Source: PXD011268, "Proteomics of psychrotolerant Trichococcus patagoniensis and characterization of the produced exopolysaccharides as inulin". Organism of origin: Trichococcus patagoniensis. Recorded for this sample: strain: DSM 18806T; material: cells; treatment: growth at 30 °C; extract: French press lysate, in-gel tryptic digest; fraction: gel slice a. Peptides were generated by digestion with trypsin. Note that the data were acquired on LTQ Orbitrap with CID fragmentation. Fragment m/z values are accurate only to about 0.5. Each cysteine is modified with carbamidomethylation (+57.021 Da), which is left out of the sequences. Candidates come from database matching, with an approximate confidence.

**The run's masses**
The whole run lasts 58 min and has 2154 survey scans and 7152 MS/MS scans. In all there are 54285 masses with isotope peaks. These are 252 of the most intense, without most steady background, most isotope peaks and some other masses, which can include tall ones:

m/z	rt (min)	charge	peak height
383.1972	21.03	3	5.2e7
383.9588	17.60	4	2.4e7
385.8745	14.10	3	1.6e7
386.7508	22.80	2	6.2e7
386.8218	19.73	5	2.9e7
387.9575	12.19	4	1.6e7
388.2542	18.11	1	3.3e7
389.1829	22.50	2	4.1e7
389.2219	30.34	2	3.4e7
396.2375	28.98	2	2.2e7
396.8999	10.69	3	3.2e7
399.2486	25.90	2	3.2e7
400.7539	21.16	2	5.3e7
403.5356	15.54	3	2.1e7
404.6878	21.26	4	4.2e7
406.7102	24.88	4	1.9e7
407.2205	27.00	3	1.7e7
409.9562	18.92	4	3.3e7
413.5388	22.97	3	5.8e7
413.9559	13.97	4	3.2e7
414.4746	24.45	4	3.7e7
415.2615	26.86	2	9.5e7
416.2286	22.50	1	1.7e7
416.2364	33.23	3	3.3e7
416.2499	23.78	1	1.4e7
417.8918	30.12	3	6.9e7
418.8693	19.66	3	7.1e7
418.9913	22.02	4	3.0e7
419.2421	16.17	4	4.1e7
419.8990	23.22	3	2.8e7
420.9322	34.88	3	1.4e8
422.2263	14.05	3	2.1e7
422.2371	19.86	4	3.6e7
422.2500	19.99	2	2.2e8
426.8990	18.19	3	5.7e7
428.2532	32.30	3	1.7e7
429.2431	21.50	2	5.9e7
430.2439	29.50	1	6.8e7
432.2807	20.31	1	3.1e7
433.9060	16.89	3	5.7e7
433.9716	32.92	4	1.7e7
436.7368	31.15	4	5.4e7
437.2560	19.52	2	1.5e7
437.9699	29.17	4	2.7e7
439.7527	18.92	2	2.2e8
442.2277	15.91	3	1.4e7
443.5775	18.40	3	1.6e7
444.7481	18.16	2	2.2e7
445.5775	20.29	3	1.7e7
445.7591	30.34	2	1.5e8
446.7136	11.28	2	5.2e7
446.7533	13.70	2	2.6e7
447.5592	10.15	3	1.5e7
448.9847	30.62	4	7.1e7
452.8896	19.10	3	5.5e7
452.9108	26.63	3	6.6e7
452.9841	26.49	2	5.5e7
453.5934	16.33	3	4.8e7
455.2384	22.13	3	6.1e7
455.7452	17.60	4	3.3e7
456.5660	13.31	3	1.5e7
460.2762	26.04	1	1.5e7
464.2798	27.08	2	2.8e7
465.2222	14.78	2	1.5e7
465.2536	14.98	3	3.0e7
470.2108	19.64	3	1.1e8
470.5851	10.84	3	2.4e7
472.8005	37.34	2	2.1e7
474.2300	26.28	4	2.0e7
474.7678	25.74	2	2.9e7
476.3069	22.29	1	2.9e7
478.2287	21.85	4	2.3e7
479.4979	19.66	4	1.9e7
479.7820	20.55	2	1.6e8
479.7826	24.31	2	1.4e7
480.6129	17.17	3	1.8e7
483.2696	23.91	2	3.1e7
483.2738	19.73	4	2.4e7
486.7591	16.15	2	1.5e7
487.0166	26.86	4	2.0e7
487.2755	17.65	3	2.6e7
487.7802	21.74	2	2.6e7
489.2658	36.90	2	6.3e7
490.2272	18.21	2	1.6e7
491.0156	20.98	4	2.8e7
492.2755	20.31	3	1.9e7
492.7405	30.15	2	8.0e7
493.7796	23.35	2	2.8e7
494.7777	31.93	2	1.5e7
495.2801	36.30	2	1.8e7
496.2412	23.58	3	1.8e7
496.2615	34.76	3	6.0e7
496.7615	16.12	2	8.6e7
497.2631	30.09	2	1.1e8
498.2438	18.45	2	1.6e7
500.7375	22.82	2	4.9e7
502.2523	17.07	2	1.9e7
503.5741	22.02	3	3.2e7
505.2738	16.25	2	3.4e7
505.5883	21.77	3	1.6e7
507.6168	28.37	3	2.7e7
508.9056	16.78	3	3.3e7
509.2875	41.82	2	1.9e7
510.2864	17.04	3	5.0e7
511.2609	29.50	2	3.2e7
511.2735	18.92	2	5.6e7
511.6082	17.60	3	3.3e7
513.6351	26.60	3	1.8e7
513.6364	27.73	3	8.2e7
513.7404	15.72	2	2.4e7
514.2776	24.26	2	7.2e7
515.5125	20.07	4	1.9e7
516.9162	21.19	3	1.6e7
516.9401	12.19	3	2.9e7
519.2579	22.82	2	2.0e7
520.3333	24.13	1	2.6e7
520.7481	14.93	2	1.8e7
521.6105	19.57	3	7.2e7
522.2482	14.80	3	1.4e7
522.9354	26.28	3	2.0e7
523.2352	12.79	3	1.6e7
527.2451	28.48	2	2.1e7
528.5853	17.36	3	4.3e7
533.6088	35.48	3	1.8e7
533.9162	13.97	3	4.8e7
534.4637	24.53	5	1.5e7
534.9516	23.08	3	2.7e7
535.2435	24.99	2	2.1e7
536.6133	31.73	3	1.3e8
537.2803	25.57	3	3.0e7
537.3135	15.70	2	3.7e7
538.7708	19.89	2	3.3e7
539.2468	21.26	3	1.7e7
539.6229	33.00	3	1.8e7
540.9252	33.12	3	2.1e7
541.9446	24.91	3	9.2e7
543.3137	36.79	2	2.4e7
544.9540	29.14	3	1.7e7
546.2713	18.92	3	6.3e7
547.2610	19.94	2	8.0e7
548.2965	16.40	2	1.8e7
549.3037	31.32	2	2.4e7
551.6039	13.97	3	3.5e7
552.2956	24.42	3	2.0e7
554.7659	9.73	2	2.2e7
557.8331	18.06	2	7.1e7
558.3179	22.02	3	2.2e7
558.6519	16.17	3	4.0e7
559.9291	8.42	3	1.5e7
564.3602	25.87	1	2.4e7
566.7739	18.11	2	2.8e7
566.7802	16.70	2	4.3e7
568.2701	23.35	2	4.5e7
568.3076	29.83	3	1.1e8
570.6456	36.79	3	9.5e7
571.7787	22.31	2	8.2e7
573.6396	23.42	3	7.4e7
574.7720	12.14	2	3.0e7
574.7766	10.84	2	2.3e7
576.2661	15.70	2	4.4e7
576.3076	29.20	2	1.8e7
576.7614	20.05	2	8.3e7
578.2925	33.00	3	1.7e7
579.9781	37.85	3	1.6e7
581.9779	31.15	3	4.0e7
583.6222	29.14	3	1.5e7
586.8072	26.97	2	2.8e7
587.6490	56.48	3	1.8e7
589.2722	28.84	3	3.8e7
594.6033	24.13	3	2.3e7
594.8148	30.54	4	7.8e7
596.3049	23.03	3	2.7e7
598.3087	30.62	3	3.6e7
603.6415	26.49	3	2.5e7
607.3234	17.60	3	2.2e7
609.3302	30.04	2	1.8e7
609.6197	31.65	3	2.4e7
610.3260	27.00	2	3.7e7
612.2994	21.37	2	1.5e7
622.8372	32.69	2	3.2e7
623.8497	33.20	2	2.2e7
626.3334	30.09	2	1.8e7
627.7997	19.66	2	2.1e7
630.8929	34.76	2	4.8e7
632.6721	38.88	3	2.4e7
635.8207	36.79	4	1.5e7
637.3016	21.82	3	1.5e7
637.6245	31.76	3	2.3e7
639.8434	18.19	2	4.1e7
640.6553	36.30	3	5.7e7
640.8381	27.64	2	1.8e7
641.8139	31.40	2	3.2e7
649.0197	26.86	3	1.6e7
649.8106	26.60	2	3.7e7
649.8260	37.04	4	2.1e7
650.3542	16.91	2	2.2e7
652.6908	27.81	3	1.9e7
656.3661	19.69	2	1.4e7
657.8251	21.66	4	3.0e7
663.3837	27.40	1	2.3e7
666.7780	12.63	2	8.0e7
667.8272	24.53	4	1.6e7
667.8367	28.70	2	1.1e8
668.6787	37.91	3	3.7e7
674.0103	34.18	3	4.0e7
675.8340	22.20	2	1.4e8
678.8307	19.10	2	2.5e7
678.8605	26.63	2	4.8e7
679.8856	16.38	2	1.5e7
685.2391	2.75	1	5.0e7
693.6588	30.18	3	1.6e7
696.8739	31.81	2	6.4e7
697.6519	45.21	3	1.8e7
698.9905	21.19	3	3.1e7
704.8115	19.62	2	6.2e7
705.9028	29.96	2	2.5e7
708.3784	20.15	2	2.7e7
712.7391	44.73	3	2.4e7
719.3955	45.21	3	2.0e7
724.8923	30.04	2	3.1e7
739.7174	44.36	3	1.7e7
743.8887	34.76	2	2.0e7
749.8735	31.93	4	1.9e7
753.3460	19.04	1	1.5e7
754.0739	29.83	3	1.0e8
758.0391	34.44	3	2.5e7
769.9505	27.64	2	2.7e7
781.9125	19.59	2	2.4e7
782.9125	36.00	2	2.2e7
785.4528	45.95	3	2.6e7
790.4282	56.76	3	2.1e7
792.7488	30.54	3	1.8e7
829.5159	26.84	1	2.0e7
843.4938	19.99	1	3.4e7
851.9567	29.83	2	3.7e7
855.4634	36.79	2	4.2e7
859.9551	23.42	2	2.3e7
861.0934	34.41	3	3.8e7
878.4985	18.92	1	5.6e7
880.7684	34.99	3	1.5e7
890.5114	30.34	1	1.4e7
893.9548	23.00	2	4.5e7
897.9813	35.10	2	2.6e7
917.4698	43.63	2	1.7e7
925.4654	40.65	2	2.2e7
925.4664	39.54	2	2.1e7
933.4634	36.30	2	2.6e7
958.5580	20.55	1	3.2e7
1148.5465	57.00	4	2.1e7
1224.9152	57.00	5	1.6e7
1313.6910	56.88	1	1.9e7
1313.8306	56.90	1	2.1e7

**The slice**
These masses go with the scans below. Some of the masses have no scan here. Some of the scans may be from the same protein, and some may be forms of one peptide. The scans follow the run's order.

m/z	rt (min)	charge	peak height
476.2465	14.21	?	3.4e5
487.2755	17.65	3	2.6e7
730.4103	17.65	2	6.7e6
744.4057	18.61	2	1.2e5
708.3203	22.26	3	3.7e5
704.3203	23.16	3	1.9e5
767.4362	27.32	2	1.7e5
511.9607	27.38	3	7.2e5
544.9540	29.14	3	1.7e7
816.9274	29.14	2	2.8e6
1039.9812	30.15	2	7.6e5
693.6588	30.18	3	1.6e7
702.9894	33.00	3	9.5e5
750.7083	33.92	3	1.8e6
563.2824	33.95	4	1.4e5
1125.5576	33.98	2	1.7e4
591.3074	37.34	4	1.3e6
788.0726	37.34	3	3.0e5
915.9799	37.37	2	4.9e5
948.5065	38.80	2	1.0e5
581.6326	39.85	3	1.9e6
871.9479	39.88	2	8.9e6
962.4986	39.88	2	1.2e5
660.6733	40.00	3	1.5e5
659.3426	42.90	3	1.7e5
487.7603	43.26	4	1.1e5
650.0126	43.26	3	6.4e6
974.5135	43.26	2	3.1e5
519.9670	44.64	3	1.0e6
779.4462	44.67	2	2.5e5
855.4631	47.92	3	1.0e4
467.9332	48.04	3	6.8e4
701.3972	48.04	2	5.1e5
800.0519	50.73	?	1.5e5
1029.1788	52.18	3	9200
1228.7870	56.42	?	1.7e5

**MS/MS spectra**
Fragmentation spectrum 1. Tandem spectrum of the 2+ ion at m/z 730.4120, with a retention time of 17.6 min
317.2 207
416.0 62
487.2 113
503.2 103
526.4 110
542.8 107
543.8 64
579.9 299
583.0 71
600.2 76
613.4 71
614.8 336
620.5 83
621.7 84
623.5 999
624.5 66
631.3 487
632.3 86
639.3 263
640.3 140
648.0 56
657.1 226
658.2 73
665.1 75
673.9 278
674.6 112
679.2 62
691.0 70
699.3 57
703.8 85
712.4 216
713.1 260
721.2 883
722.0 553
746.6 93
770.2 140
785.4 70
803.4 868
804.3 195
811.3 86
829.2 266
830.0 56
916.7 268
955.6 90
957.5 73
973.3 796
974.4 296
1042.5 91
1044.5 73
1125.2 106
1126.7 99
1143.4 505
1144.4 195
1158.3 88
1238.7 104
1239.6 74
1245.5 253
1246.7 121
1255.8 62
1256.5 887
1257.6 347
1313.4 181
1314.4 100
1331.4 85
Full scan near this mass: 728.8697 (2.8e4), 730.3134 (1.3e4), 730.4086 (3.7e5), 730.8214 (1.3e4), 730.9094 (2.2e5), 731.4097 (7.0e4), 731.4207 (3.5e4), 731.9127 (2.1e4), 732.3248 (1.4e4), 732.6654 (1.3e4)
Likeliest peptide: LTSGQGIGDKSVIGK [99%]
Protein: Pyruvate kinase (C8U37_10753, A0A2T5ILI6)
Fragment ions:
  317.2 y3
  416.0 y4
  487.2 b5 or y10²⁺
  503.2 y5
  579.9 y12²⁺
  613.4 y6-H2O
  623.5 y13²⁺
  631.3 y6
  632.3 y6 13C
  639.3 b7-H2O
  640.3 b7-H2O 13C
  657.1 b7
  658.2 b7 13C
  673.9 y14²⁺
  721.2 prec-H2O²⁺
  785.4 y8-H2O
  803.4 y8
  804.3 y8 13C
  811.3 b9-H2O
  829.2 b9
  830.0 b9 13C
  957.5 b10
  973.3 y10
  974.4 y10 13C
  1044.5 b11
  1143.4 b12
  1144.4 b12 13C
  1158.3 y12
  1245.5 y13
  1256.5 b13
  1257.6 b13 13C
  1313.4 b14
  1314.4 b14 13C

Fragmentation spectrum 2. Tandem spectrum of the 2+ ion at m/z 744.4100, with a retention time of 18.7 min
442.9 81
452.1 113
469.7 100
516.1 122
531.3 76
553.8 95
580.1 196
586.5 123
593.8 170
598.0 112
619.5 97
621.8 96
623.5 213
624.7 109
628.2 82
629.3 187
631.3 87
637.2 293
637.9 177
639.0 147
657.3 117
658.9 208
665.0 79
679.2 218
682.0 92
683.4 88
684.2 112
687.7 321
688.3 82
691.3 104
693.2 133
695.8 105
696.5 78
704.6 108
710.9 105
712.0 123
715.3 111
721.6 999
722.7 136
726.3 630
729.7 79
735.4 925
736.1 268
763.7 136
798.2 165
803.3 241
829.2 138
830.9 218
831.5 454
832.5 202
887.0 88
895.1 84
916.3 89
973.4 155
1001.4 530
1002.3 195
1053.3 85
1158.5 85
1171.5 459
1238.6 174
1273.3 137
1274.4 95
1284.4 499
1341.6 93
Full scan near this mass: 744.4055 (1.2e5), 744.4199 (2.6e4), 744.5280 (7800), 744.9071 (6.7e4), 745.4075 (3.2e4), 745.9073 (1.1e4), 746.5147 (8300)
Relative to scan 1, the neutral mass is about 28.00 Da heavier. The peaks in common include that scan's b7 and b9. Moved by the same mass: that scan's b12 to 1171.5, b13 to 1284.4, b14 to 1341.6, y5 to 531.3, y8 to 831.5.
Likeliest peptide: LTSGQGIGDKS[+27.9949]VIGK [85%] or other [15%]
Protein: Pyruvate kinase (C8U37_10753, A0A2T5ILI6)
Fragment ions:
  516.1 a6
  531.3 y5
  593.8 y12²⁺
  637.2 y13²⁺
  657.3 b7
  687.7 y14²⁺
  696.5 b8-H2O
  735.4 prec-H2O²⁺
  829.2 b9
  831.5 y8
  832.5 y8 13C
  1001.4 y10
  1002.3 y10 13C
  1171.5 b12
  1284.4 b13
  1341.6 b14

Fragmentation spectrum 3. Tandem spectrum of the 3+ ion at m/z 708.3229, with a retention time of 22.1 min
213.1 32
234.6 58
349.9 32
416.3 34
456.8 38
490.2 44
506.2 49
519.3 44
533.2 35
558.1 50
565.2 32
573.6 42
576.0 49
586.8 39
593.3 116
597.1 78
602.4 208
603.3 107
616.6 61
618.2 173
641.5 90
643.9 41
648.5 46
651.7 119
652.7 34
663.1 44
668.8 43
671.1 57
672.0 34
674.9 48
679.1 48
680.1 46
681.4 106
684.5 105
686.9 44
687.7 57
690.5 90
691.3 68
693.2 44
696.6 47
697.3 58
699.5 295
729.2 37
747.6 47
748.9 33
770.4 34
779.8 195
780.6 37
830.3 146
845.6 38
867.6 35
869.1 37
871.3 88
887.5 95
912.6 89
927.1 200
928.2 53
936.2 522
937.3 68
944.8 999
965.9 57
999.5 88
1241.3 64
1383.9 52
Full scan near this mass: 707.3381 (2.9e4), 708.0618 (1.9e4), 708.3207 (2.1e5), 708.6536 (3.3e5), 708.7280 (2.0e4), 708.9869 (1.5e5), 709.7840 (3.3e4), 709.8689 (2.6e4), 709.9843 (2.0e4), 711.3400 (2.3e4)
Likeliest peptide: AYS[+27.9949]NTDM[+15.9949]AEAIGQSVGHTAR [40%] or other [60%]
Protein: Pyruvate kinase (C8U37_10753, A0A2T5ILI6), if the peptide is right
Fragment ions:
  456.8 y9²⁺
  565.2 b5
  663.1 b6-NH3
  779.8 y15²⁺
  830.3 y16²⁺
  887.5 y17²⁺
  912.6 y9
  936.2 y18-H2O²⁺
  944.8 y18²⁺
  999.5 a9

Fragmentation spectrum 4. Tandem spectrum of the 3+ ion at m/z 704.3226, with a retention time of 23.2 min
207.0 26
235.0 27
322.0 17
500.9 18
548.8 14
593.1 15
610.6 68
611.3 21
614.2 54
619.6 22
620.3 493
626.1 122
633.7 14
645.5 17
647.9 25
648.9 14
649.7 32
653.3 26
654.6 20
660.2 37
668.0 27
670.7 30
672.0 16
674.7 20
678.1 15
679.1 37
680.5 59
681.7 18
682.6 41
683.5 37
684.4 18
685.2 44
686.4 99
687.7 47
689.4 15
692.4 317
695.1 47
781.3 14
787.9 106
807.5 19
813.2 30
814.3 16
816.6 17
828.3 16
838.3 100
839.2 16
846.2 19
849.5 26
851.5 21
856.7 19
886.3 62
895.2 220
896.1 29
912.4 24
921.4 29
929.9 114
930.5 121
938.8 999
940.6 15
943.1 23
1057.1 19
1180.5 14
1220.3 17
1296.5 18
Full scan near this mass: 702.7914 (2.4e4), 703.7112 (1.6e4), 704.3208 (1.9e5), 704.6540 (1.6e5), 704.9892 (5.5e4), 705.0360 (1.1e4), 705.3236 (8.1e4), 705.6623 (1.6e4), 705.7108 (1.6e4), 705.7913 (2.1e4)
Likeliest peptide: AYSNTDM[+31.9898]AEAIGQSVGHTAR [40%] or other [60%]
Protein: Pyruvate kinase (C8U37_10753, A0A2T5ILI6), if the peptide is right
Fragment ions:
  207.0 a2
  235.0 b2
  692.4 b13²⁺
  787.9 y15²⁺
  838.3 y16²⁺
  886.3 b8
  895.2 y17²⁺
  912.4 y9
  929.9 y18-H2O²⁺
  938.8 y18²⁺

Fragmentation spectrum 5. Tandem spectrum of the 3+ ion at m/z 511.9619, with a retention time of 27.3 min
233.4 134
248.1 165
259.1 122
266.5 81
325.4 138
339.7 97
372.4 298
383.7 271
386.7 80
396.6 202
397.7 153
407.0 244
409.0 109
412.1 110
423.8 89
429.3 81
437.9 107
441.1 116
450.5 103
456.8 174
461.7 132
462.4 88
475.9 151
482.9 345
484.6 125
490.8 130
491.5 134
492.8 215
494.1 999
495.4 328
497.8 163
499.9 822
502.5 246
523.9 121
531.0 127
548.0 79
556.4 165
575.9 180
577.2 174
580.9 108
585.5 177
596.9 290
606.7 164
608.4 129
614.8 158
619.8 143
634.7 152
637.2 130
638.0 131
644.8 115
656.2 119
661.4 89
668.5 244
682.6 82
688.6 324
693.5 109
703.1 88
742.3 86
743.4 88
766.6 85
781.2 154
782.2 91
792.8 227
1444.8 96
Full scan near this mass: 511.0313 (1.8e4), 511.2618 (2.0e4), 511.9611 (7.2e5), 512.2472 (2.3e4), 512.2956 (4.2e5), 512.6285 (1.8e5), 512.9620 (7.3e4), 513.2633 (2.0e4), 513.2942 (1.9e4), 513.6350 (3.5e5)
Likeliest peptide: GTTNLM[+15.9949]KIQLIGTK [99%]
Protein: Pyruvate kinase (C8U37_10753, A0A2T5ILI6)
Fragment ions:
  248.1 y2
  386.7 y7²⁺
  429.3 b8-H2O²⁺
  502.5 b9²⁺
  580.9 y10²⁺
  638.0 y11²⁺
  688.6 y12²⁺

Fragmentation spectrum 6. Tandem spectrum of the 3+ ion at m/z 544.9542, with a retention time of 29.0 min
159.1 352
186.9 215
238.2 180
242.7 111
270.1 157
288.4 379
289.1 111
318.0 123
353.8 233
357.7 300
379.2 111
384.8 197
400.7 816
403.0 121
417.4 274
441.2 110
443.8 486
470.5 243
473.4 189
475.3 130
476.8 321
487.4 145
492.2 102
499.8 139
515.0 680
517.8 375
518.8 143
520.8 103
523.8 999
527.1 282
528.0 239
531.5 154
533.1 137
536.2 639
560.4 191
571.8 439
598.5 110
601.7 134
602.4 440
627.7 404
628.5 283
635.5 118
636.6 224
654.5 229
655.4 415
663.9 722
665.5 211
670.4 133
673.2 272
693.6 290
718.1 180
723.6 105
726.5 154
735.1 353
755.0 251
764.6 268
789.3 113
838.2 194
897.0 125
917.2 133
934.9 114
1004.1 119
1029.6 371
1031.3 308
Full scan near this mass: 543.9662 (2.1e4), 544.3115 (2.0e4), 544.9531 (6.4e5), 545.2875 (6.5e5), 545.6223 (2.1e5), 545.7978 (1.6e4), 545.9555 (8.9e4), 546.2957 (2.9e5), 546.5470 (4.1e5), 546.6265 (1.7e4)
Likeliest peptide: M[+15.9949]CAILLDTKGPEIR [99%]
Protein: Pyruvate kinase (C8U37_10753, A0A2T5ILI6)
Fragment ions:
  288.4 y2
  379.2 b3
  400.7 y7²⁺
  417.4 y3
  492.2 b4
  515.0 y9²⁺
  560.4 b10²⁺
  571.8 y10²⁺
  663.9 y12²⁺

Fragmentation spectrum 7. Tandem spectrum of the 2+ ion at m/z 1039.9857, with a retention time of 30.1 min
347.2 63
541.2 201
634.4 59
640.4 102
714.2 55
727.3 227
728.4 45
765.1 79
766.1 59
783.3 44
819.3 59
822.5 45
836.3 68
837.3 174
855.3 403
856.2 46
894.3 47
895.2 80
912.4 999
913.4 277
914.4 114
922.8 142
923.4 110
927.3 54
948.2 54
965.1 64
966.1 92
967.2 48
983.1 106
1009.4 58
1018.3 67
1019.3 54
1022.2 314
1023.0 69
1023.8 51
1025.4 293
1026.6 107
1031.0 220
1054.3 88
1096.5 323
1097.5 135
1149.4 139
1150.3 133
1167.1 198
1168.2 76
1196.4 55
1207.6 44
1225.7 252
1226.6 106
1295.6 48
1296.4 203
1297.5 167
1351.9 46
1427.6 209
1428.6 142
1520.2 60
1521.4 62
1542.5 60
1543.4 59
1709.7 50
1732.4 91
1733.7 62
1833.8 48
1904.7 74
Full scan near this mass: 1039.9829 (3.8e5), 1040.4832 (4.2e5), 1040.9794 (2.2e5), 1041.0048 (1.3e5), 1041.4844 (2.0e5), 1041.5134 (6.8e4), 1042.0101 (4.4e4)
Likeliest peptide: AYSNTDMAEAIGQSVGHTAR [99%]
Protein: Pyruvate kinase (C8U37_10753, A0A2T5ILI6)
Fragment ions:
  347.2 y3
  541.2 y5
  640.4 y6
  714.2 y14²⁺
  727.3 y7
  728.4 y7 13C
  765.1 b7-H2O
  783.3 b7
  822.5 y16²⁺
  836.3 b8-H2O
  837.3 b8-NH3 or y8-H2O
  855.3 y8
  856.2 y8 13C
  894.3 y9-H2O
  895.2 y9-NH3
  912.4 y9
  913.4 y9 13C
  922.8 y18²⁺
  965.1 b9-H2O
  966.1 b9-NH3
  967.2 b9-NH3 13C
  983.1 b9
  1025.4 y10
  1026.6 y10 13C
  1031.0 prec-H2O²⁺
  1054.3 b10
  1096.5 y11
  1097.5 y11 13C
  1149.4 b11-H2O
  1167.1 b11
  1168.2 b11 13C
  1196.4 a12
  1225.7 y12
  1226.6 y12 13C
  1296.4 y13
  1297.5 y13 13C
  1427.6 y14
  1428.6 y14 13C
  1542.5 y15
  1543.4 y15 13C
  1732.4 b17
  1833.8 b18
  1904.7 b19

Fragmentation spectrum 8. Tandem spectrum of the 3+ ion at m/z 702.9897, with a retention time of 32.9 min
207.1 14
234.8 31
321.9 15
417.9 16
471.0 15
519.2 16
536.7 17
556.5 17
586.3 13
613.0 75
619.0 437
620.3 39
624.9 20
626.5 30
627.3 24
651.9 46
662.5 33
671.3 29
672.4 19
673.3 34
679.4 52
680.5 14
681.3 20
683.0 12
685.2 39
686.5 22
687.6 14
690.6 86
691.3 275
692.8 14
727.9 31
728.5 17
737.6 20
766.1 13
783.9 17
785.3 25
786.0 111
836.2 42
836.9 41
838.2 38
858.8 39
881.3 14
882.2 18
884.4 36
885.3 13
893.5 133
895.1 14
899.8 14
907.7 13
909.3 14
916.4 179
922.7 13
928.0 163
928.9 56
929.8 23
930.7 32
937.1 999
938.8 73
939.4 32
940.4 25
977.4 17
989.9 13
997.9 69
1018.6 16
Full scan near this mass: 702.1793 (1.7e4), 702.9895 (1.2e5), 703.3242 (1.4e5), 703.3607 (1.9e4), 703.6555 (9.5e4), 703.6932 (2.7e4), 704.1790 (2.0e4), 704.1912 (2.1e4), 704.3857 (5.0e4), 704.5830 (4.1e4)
Likeliest peptide: AYSNTDMAEAIGQS[+27.9949]VGHTAR [65%] or AYSNTDMAEAIGQSVGHT[+27.9949]AR [15%] or other [20%]
The fragments leave the site open.
Protein: Pyruvate kinase (C8U37_10753, A0A2T5ILI6), if the peptide is right
Fragment ions for the first candidate:
  613.0 b12²⁺
  786.0 y15²⁺
  893.5 y17²⁺
  928.0 y18-H2O²⁺
  937.1 y18²⁺

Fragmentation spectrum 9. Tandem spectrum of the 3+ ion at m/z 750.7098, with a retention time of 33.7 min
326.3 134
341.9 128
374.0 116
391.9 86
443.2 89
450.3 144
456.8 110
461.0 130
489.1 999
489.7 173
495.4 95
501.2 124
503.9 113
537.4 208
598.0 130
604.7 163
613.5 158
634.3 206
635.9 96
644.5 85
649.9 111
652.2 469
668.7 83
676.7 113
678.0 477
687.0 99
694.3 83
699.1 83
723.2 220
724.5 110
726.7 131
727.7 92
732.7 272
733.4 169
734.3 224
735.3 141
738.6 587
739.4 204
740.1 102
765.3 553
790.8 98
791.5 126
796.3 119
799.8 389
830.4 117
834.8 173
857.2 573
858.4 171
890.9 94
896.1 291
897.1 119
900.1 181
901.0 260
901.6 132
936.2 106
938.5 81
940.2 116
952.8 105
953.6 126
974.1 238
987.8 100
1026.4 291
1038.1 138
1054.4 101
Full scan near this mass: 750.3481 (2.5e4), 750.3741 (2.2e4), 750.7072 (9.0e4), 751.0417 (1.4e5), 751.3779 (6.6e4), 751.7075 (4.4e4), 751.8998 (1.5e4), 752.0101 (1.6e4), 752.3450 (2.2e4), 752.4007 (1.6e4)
Likeliest peptide: CNALGKPVITATQMLDSM[+15.9949]QR [99%]
Protein: Pyruvate kinase (C8U37_10753, A0A2T5ILI6)
Fragment ions:
  450.3 y3
  537.4 y4
  652.2 y5
  678.0 b13²⁺
  765.3 y6
  799.8 b15²⁺
  857.2 b16²⁺
  901.0 b17²⁺

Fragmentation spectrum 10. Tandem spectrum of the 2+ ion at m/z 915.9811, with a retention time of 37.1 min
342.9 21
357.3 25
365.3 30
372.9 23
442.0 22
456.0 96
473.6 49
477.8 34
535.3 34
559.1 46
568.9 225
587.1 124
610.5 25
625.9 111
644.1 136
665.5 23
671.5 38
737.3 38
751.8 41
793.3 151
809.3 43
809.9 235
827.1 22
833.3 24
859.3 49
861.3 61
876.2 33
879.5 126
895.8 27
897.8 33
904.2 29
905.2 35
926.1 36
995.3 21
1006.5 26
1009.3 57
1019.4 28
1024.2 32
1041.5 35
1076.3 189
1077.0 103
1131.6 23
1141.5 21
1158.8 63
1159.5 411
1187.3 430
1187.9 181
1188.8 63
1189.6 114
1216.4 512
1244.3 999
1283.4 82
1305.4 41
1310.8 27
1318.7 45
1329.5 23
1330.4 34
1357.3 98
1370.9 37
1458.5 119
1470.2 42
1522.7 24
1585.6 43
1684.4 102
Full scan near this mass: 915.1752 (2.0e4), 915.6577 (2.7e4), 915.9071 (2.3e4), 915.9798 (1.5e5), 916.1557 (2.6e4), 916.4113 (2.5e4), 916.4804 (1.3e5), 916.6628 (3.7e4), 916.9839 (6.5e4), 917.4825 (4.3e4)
Likeliest peptide: IVCTIGPAS[+27.9949]ESVETLVK [65%] or IVCTIGPASES[+27.9949]VETLVK [15%] or other [20%]
The fragments leave the site open.
Protein: Pyruvate kinase (C8U37_10753, A0A2T5ILI6)
Fragment ions for the first candidate:
  372.9 b3
  442.0 y4-H2O
  456.0 b4-H2O
  559.1 a5
  568.9 b5-H2O
  587.1 b5
  625.9 b6-H2O
  644.1 b6
  809.9 y15²⁺
  859.3 y16²⁺
  904.2 y8
  1019.4 y9
  1187.3 y11
  1244.3 y12
  1357.3 y13
  1458.5 y14
  1585.6 b15
  1684.4 b16

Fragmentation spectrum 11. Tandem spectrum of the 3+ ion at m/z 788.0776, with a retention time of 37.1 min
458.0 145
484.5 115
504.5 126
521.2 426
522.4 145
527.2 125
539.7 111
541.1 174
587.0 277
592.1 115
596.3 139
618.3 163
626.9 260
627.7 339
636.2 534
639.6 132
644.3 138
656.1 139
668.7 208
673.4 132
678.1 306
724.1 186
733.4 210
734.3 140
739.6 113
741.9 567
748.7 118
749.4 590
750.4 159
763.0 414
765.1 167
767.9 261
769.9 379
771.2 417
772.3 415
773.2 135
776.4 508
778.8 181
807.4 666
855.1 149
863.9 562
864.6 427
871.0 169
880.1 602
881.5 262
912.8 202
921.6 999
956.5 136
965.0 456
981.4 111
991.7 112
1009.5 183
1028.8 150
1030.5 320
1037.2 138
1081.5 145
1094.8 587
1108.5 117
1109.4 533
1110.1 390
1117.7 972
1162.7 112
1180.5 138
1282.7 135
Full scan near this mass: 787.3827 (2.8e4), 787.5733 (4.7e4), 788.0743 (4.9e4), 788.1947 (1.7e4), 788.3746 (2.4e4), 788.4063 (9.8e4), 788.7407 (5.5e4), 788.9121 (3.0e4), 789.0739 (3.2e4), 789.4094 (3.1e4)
Likeliest peptide: KCNALGKPVITATQMLDSMQR [99%]
Protein: Pyruvate kinase (C8U37_10753, A0A2T5ILI6)
Fragment ions:
  521.2 y4
  541.1 b10²⁺
  592.1 b11²⁺
  618.3 b12-H2O²⁺ or y5-H2O
  627.7 b12²⁺
  636.2 y5
  644.3 b6
  678.1 b13²⁺
  741.9 b14²⁺
  749.4 y6
  750.4 y6 13C
  807.4 b15²⁺
  855.1 b16-H2O²⁺
  863.9 b16²⁺
  880.1 y7
  921.6 b17²⁺
  965.0 b18²⁺
  1030.5 b19²⁺
  1081.5 b10
  1094.8 b20²⁺
  1109.4 y9
  1117.7 y20²⁺
  1180.5 y10

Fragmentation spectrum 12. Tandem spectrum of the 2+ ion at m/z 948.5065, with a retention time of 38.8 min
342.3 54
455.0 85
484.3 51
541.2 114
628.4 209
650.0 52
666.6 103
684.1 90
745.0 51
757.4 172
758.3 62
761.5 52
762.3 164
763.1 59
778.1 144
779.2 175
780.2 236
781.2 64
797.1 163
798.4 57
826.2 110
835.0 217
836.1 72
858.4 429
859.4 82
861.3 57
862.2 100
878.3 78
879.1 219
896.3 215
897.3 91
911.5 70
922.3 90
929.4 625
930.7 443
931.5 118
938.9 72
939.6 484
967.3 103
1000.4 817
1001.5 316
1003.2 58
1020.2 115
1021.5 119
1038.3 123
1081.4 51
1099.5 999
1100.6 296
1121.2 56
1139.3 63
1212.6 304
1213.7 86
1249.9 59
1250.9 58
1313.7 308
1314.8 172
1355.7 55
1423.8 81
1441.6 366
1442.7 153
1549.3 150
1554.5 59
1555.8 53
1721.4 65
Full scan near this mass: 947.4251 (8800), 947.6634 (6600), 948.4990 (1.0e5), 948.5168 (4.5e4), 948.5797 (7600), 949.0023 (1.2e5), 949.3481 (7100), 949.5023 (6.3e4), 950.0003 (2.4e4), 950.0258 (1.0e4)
Likeliest peptide: NLNIQTIVAATESGHTAR [99%]
Protein: Pyruvate kinase (C8U37_10753, A0A2T5ILI6)
Fragment ions:
  342.3 b3
  455.0 b4
  484.3 y4
  541.2 y5
  628.4 y6
  684.1 b6
  757.4 y7
  758.3 y7 13C
  778.1 y15²⁺
  779.2 b7-H2O
  780.2 b7-NH3
  781.2 b7-NH3 13C
  797.1 b7
  835.0 y16²⁺
  858.4 y8
  859.4 y8 13C
  878.3 b8-H2O
  896.3 b8
  897.3 b8 13C
  911.5 y9-H2O
  929.4 y9
  939.6 prec-H2O²⁺
  967.3 b9
  1000.4 y10
  1001.5 y10 13C
  1021.5 b10-NH3
  1038.3 b10
  1081.4 y11-H2O
  1099.5 y11
  1100.6 y11 13C
  1139.3 b11
  1212.6 y12
  1213.7 y12 13C
  1313.7 y13
  1314.8 y13 13C
  1355.7 b13
  1423.8 y14-H2O
  1441.6 y14
  1442.7 y14 13C

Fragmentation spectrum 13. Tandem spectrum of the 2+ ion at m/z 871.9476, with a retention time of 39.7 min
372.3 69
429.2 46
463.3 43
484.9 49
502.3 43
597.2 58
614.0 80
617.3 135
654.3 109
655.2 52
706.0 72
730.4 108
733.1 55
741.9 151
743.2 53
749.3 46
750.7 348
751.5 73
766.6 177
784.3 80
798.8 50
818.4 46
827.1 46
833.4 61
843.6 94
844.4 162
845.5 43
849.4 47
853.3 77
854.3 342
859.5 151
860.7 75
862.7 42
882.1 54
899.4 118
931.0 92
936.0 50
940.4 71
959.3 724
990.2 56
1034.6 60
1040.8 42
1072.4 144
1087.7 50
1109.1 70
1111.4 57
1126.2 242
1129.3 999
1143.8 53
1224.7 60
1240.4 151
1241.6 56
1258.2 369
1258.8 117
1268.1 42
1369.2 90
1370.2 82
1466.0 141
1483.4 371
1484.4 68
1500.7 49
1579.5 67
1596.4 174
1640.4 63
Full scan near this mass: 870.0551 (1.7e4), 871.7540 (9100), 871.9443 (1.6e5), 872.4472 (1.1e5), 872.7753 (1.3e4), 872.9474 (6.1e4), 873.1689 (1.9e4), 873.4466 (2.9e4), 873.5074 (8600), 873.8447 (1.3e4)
Likeliest peptide: IENQEGLDNIDEILK [99%]
Protein: Pyruvate kinase (C8U37_10753, A0A2T5ILI6)
Fragment ions:
  484.9 b4
  502.3 y4
  597.2 b5-NH3
  614.0 b5
  617.3 y5
  654.3 b6-NH3
  655.2 b6-NH3 13C
  730.4 y6
  741.9 y13-H2O²⁺
  750.7 y13²⁺
  784.3 b7
  844.4 y7
  845.5 y7 13C
  862.7 prec-H2O²⁺
  882.1 b8-NH3
  899.4 b8
  959.3 y8
  1072.4 y9
  1111.4 y10-H2O
  1126.2 b10
  1129.3 y10
  1240.4 y11-H2O
  1258.2 y11
  1483.4 b13
  1484.4 b13 13C
  1500.7 y13
  1579.5 b14-NH3
  1596.4 b14

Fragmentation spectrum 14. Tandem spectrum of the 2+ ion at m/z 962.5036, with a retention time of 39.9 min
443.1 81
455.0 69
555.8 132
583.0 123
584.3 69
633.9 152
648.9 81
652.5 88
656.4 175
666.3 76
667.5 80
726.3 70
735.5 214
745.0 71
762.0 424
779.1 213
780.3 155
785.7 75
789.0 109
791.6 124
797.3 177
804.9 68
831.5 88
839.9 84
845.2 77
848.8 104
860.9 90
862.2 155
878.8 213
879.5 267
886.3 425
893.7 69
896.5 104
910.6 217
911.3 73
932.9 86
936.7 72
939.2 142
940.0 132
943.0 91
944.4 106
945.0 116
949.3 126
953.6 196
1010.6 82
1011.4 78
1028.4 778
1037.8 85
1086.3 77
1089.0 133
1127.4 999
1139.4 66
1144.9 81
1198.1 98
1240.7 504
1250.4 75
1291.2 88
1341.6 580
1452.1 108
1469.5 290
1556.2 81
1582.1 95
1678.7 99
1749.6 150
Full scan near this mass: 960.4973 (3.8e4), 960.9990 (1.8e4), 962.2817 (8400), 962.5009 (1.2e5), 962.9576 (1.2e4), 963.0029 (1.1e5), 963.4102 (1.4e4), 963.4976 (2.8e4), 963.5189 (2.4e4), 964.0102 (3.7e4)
Against scan 12, the neutral mass is about 27.99 Da heavier. Recurring here: that scan's b4, b7, b8 and b11. Moved by the same mass: scan 12's y8 to 886.3, y10 to 1028.4, y11 to 1127.4, y12 to 1240.7, y13 to 1341.6.
Likeliest peptide: NLNIQTIVAATES[+27.9949]GHTAR [55%] or NLNIQTIVAATESGHT[+27.9949]AR [30%] or other [15%]
The fragments leave the site open.
Protein: Pyruvate kinase (C8U37_10753, A0A2T5ILI6)
Fragment ions for the first candidate:
  455.0 b4
  583.0 b5
  656.4 y6 or a6
  666.3 b6-H2O
  667.5 b6-NH3
  726.3 y14-H2O²⁺
  735.5 y14²⁺
  797.3 b7
  839.9 b16²⁺ or y16-H2O²⁺
  848.8 y16²⁺
  879.5 b8-NH3
  886.3 y8
  896.5 b8
  953.6 prec-H2O²⁺
  1028.4 y10
  1127.4 y11
  1139.4 b11
  1240.7 y12
  1250.4 b12-H2O
  1341.6 y13
  1469.5 y14
  1678.7 b16
  1749.6 b17

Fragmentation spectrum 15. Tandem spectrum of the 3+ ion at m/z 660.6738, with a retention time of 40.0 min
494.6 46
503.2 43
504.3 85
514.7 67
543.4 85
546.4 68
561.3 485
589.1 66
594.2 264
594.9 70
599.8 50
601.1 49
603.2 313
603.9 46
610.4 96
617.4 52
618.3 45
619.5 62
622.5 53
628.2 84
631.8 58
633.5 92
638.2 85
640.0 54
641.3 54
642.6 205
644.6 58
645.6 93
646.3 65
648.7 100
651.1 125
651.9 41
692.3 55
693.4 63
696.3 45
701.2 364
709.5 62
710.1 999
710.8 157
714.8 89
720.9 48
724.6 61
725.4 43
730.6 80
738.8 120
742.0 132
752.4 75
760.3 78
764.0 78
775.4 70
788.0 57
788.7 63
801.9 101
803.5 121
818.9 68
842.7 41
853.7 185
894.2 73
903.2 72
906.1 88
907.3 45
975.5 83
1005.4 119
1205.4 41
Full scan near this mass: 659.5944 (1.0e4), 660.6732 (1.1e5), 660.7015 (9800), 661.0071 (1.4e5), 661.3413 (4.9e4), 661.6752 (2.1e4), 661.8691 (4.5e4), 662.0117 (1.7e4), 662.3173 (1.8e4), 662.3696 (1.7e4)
Likeliest peptide: not identified

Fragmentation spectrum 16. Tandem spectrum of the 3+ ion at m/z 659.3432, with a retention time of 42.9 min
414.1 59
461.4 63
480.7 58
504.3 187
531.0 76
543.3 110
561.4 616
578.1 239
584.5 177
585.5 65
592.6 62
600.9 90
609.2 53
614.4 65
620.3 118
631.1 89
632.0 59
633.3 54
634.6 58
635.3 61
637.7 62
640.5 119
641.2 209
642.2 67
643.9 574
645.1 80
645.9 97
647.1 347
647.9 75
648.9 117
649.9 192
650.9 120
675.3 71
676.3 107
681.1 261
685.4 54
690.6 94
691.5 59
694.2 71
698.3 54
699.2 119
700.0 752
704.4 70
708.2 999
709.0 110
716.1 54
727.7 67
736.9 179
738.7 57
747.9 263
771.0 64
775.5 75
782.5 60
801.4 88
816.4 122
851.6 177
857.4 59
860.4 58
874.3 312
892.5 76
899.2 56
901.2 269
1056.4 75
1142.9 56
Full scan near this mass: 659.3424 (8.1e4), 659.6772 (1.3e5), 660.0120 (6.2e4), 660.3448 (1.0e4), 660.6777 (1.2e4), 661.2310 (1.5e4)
Likeliest peptide: TNNMKDGIVSLIT[+27.9949]GETVR [55%] or TNNMKDGIVS[+27.9949]LITGETVR [30%] or other [15%]
The fragments leave the site open.
Protein: Pyruvate kinase (C8U37_10753, A0A2T5ILI6)
Fragment ions for the first candidate:
  504.3 y4
  531.0 b10²⁺
  561.4 y5
  643.9 b12²⁺
  676.3 a6
  690.6 y6
  704.4 b6
  708.2 b13²⁺
  736.9 b14²⁺
  801.4 b15²⁺
  874.3 b8

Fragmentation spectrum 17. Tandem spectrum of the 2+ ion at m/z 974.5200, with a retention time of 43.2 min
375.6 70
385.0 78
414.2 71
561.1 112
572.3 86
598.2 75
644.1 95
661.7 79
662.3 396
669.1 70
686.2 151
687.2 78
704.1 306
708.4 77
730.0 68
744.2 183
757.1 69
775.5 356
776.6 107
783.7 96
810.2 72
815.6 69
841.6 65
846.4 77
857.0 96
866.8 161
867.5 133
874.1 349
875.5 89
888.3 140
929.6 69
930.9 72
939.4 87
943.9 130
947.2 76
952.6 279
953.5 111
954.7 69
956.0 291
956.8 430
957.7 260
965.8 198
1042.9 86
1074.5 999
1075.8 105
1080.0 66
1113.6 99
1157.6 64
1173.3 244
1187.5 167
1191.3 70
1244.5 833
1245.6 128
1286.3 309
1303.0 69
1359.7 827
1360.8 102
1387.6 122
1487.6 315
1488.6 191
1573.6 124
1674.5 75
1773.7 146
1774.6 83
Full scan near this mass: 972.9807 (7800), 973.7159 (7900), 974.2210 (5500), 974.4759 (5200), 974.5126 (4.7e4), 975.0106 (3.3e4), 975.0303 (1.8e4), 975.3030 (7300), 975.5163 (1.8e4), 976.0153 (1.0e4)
Likeliest peptide: TNNMKDGIVSLITGETVR [99%]
Protein: Pyruvate kinase (C8U37_10753, A0A2T5ILI6)
Fragment ions:
  561.1 y5
  644.1 y6-H2O or b12²⁺
  662.3 y6
  686.2 b6-H2O
  704.1 b6
  744.2 b7-NH3 or y14²⁺
  757.1 y7-H2O
  775.5 y7
  776.6 y7 13C
  846.4 a8
  857.0 b8-NH3
  866.8 y16²⁺
  874.1 b8
  888.3 y8
  1074.5 y10
  1173.3 b11
  1187.5 y11
  1244.5 y12
  1245.6 y12 13C
  1286.3 b12
  1359.7 y13
  1360.8 y13 13C
  1387.6 b13
  1487.6 y14
  1488.6 y14 13C
  1573.6 b15
  1674.5 b16
  1773.7 b17
  1774.6 b17 13C

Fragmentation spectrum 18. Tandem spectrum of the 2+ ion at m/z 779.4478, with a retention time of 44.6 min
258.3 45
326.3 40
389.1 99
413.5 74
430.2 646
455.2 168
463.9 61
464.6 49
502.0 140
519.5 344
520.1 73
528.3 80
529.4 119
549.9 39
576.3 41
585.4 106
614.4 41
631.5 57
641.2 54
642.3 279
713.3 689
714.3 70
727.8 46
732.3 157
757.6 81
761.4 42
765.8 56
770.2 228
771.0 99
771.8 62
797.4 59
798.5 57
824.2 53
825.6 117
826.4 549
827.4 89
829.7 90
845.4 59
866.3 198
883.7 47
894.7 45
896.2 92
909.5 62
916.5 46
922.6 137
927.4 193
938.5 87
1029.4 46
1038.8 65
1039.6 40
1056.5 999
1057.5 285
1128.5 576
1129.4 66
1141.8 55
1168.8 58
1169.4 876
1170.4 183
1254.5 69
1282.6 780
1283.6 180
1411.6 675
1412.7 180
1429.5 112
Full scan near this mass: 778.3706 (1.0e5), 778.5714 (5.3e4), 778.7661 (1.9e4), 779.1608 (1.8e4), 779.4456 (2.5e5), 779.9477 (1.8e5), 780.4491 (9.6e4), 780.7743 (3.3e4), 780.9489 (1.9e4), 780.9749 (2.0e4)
Likeliest peptide: RASDVLAITEILEK [99%]
Protein: Pyruvate kinase (C8U37_10753, A0A2T5ILI6)
Fragment ions:
  389.1 y3
  430.2 b4
  502.0 y4
  585.4 b11²⁺
  642.3 b6
  713.3 b7
  732.3 y6
  770.2 prec-H2O²⁺
  826.4 b8
  827.4 b8 13C
  845.4 y7
  909.5 b9-H2O
  916.5 y8
  927.4 b9
  1029.4 y9
  1056.5 b10
  1057.5 b10 13C
  1128.5 y10
  1129.4 y10 13C
  1169.4 b11
  1170.4 b11 13C
  1282.6 b12
  1283.6 b12 13C
  1411.6 b13
  1412.7 b13 13C

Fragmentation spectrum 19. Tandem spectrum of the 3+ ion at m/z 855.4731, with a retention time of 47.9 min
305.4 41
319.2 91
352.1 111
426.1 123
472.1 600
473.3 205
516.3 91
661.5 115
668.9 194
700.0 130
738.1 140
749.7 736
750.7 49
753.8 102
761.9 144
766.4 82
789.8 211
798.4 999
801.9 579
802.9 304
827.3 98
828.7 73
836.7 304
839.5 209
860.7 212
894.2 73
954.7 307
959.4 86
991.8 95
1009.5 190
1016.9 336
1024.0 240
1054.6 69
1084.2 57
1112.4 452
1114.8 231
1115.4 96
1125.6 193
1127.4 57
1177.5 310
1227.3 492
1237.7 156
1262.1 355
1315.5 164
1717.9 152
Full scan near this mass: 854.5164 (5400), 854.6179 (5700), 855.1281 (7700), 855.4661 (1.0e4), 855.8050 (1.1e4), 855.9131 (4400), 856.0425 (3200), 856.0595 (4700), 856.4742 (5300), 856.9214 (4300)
Likeliest peptide: unassigned

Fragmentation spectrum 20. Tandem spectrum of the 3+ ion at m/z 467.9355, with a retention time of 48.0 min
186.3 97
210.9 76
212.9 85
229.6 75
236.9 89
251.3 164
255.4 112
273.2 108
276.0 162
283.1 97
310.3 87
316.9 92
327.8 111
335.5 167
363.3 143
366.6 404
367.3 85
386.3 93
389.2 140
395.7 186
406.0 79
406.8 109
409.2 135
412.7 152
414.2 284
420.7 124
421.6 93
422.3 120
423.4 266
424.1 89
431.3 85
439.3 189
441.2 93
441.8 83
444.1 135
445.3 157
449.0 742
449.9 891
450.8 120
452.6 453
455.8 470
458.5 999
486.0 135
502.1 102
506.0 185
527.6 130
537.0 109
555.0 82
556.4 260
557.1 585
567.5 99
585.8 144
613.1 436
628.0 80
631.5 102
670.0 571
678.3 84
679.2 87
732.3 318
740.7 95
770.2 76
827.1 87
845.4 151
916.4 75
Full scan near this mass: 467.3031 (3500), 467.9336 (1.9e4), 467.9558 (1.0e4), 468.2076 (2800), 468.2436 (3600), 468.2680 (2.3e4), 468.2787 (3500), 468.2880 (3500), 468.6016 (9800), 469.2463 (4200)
Relative to scan 18, the neutral mass is about 156.10 Da lighter. Recurring here: that scan's y3, y4, y6, y7 and y8. Shifted by that mass: scan 18's b6 to 486.0 (b5 here), b7 to 557.1 (b6 here).
Likeliest peptide: ASDVLAITEILEK [99%]
Protein: Pyruvate kinase (C8U37_10753, A0A2T5ILI6)
Fragment ions:
  276.0 y2
  366.6 y6²⁺
  386.3 b8²⁺
  389.2 y3
  423.4 y7²⁺
  458.5 y8²⁺
  486.0 b5
  502.1 y4
  557.1 b6
  732.3 y6
  845.4 y7
  916.4 y8

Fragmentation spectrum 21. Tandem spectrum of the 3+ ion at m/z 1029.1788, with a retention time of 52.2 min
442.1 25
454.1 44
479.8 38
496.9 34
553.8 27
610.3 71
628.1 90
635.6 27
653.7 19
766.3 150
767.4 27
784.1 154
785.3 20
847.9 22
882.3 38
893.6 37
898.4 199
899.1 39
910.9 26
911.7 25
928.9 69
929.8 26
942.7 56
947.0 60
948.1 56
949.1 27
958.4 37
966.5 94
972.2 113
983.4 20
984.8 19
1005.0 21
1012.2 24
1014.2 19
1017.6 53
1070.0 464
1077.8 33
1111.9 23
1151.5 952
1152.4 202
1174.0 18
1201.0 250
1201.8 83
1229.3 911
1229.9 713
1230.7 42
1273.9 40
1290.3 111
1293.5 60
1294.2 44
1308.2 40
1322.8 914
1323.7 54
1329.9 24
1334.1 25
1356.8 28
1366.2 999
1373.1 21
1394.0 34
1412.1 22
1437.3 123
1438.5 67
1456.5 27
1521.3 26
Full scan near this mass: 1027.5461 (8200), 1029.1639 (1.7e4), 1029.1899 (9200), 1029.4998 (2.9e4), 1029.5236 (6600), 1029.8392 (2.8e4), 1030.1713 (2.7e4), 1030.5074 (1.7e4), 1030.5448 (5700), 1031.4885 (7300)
Likeliest peptide: GLALSWGVYPFVTEKPDSTDEMMELAAK [90%]
Protein: Pyruvate kinase (C8U37_10753, A0A2T5ILI6)
Fragment ions:
  442.1 b5
  628.1 b6
  766.3 b8-H2O
  767.4 b8-H2O 13C
  784.1 b8
  898.4 y16²⁺
  972.2 y26³⁺
  1070.0 y19²⁺
  1151.5 y20²⁺
  1201.0 y21²⁺
  1229.3 y22²⁺
  1290.3 b12
  1322.8 y23²⁺
  1366.2 y24²⁺
  1437.3 y13

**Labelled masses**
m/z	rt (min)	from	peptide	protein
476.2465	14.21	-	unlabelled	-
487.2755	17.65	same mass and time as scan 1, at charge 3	LTSGQGIGDKSVIGK	Pyruvate kinase (A0A2T5ILI6)
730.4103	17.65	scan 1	LTSGQGIGDKSVIGK	Pyruvate kinase (A0A2T5ILI6)
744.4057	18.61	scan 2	LTSGQGIGDKS[+27.9949]VIGK	Pyruvate kinase (A0A2T5ILI6)
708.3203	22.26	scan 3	AYS[+27.9949]NTDM[+15.9949]AEAIGQSVGHTAR (only a guess)	Pyruvate kinase (A0A2T5ILI6), if the peptide is right
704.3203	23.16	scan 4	AYSNTDM[+31.9898]AEAIGQSVGHTAR (only a guess)	Pyruvate kinase (A0A2T5ILI6), if the peptide is right
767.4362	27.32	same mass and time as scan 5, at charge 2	GTTNLM[+15.9949]KIQLIGTK	Pyruvate kinase (A0A2T5ILI6)
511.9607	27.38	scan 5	GTTNLM[+15.9949]KIQLIGTK	Pyruvate kinase (A0A2T5ILI6)
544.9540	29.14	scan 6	M[+15.9949]CAILLDTKGPEIR	Pyruvate kinase (A0A2T5ILI6)
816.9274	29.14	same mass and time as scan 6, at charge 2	M[+15.9949]CAILLDTKGPEIR	Pyruvate kinase (A0A2T5ILI6)
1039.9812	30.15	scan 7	AYSNTDMAEAIGQSVGHTAR	Pyruvate kinase (A0A2T5ILI6)
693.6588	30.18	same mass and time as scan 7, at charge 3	AYSNTDMAEAIGQSVGHTAR	Pyruvate kinase (A0A2T5ILI6)
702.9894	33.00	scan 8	AYSNTDMAEAIGQS[+27.9949]VGHTAR (uncertain)	Pyruvate kinase (A0A2T5ILI6), if the peptide is right
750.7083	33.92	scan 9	CNALGKPVITATQMLDSM[+15.9949]QR	Pyruvate kinase (A0A2T5ILI6)
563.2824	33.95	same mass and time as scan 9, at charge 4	CNALGKPVITATQMLDSM[+15.9949]QR	Pyruvate kinase (A0A2T5ILI6)
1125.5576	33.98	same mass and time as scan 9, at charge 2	CNALGKPVITATQMLDSM[+15.9949]QR	Pyruvate kinase (A0A2T5ILI6)
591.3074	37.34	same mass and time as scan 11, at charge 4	KCNALGKPVITATQMLDSMQR	Pyruvate kinase (A0A2T5ILI6)
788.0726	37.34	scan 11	KCNALGKPVITATQMLDSMQR	Pyruvate kinase (A0A2T5ILI6)
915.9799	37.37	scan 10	IVCTIGPAS[+27.9949]ESVETLVK (site uncertain)	Pyruvate kinase (A0A2T5ILI6)
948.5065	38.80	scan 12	NLNIQTIVAATESGHTAR	Pyruvate kinase (A0A2T5ILI6)
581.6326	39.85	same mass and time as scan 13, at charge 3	IENQEGLDNIDEILK	Pyruvate kinase (A0A2T5ILI6)
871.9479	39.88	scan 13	IENQEGLDNIDEILK	Pyruvate kinase (A0A2T5ILI6)
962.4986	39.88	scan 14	NLNIQTIVAATES[+27.9949]GHTAR (site uncertain)	Pyruvate kinase (A0A2T5ILI6)
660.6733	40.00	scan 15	unlabelled	-
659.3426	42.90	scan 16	TNNMKDGIVSLIT[+27.9949]GETVR (site uncertain)	Pyruvate kinase (A0A2T5ILI6)
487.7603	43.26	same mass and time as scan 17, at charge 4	TNNMKDGIVSLITGETVR	Pyruvate kinase (A0A2T5ILI6)
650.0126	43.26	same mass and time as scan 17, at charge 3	TNNMKDGIVSLITGETVR	Pyruvate kinase (A0A2T5ILI6)
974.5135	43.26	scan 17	TNNMKDGIVSLITGETVR	Pyruvate kinase (A0A2T5ILI6)
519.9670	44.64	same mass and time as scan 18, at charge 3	RASDVLAITEILEK	Pyruvate kinase (A0A2T5ILI6)
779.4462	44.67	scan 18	RASDVLAITEILEK	Pyruvate kinase (A0A2T5ILI6)
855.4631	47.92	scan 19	unlabelled	-
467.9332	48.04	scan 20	ASDVLAITEILEK	Pyruvate kinase (A0A2T5ILI6)
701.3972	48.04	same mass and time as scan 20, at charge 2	ASDVLAITEILEK	Pyruvate kinase (A0A2T5ILI6)
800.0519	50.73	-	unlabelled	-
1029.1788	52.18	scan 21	GLALSWGVYPFVTEKPDSTDEMMELAAK	Pyruvate kinase (A0A2T5ILI6)
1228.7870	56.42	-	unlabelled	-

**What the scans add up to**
- Scans 1, 2, 5, 6, 7, 9, 10, 11, 12, 13, 14, 16, 17, 18, 20 and 21: 13 peptides of Pyruvate kinase (C8U37_10753, A0A2T5ILI6). These scans cover residues 6-22, 60-91, 196-209, 221-235, 266-286, 349-386, 409-436 and 462-490 of its 585 residues. Scans 3, 4 and 8 may belong here too.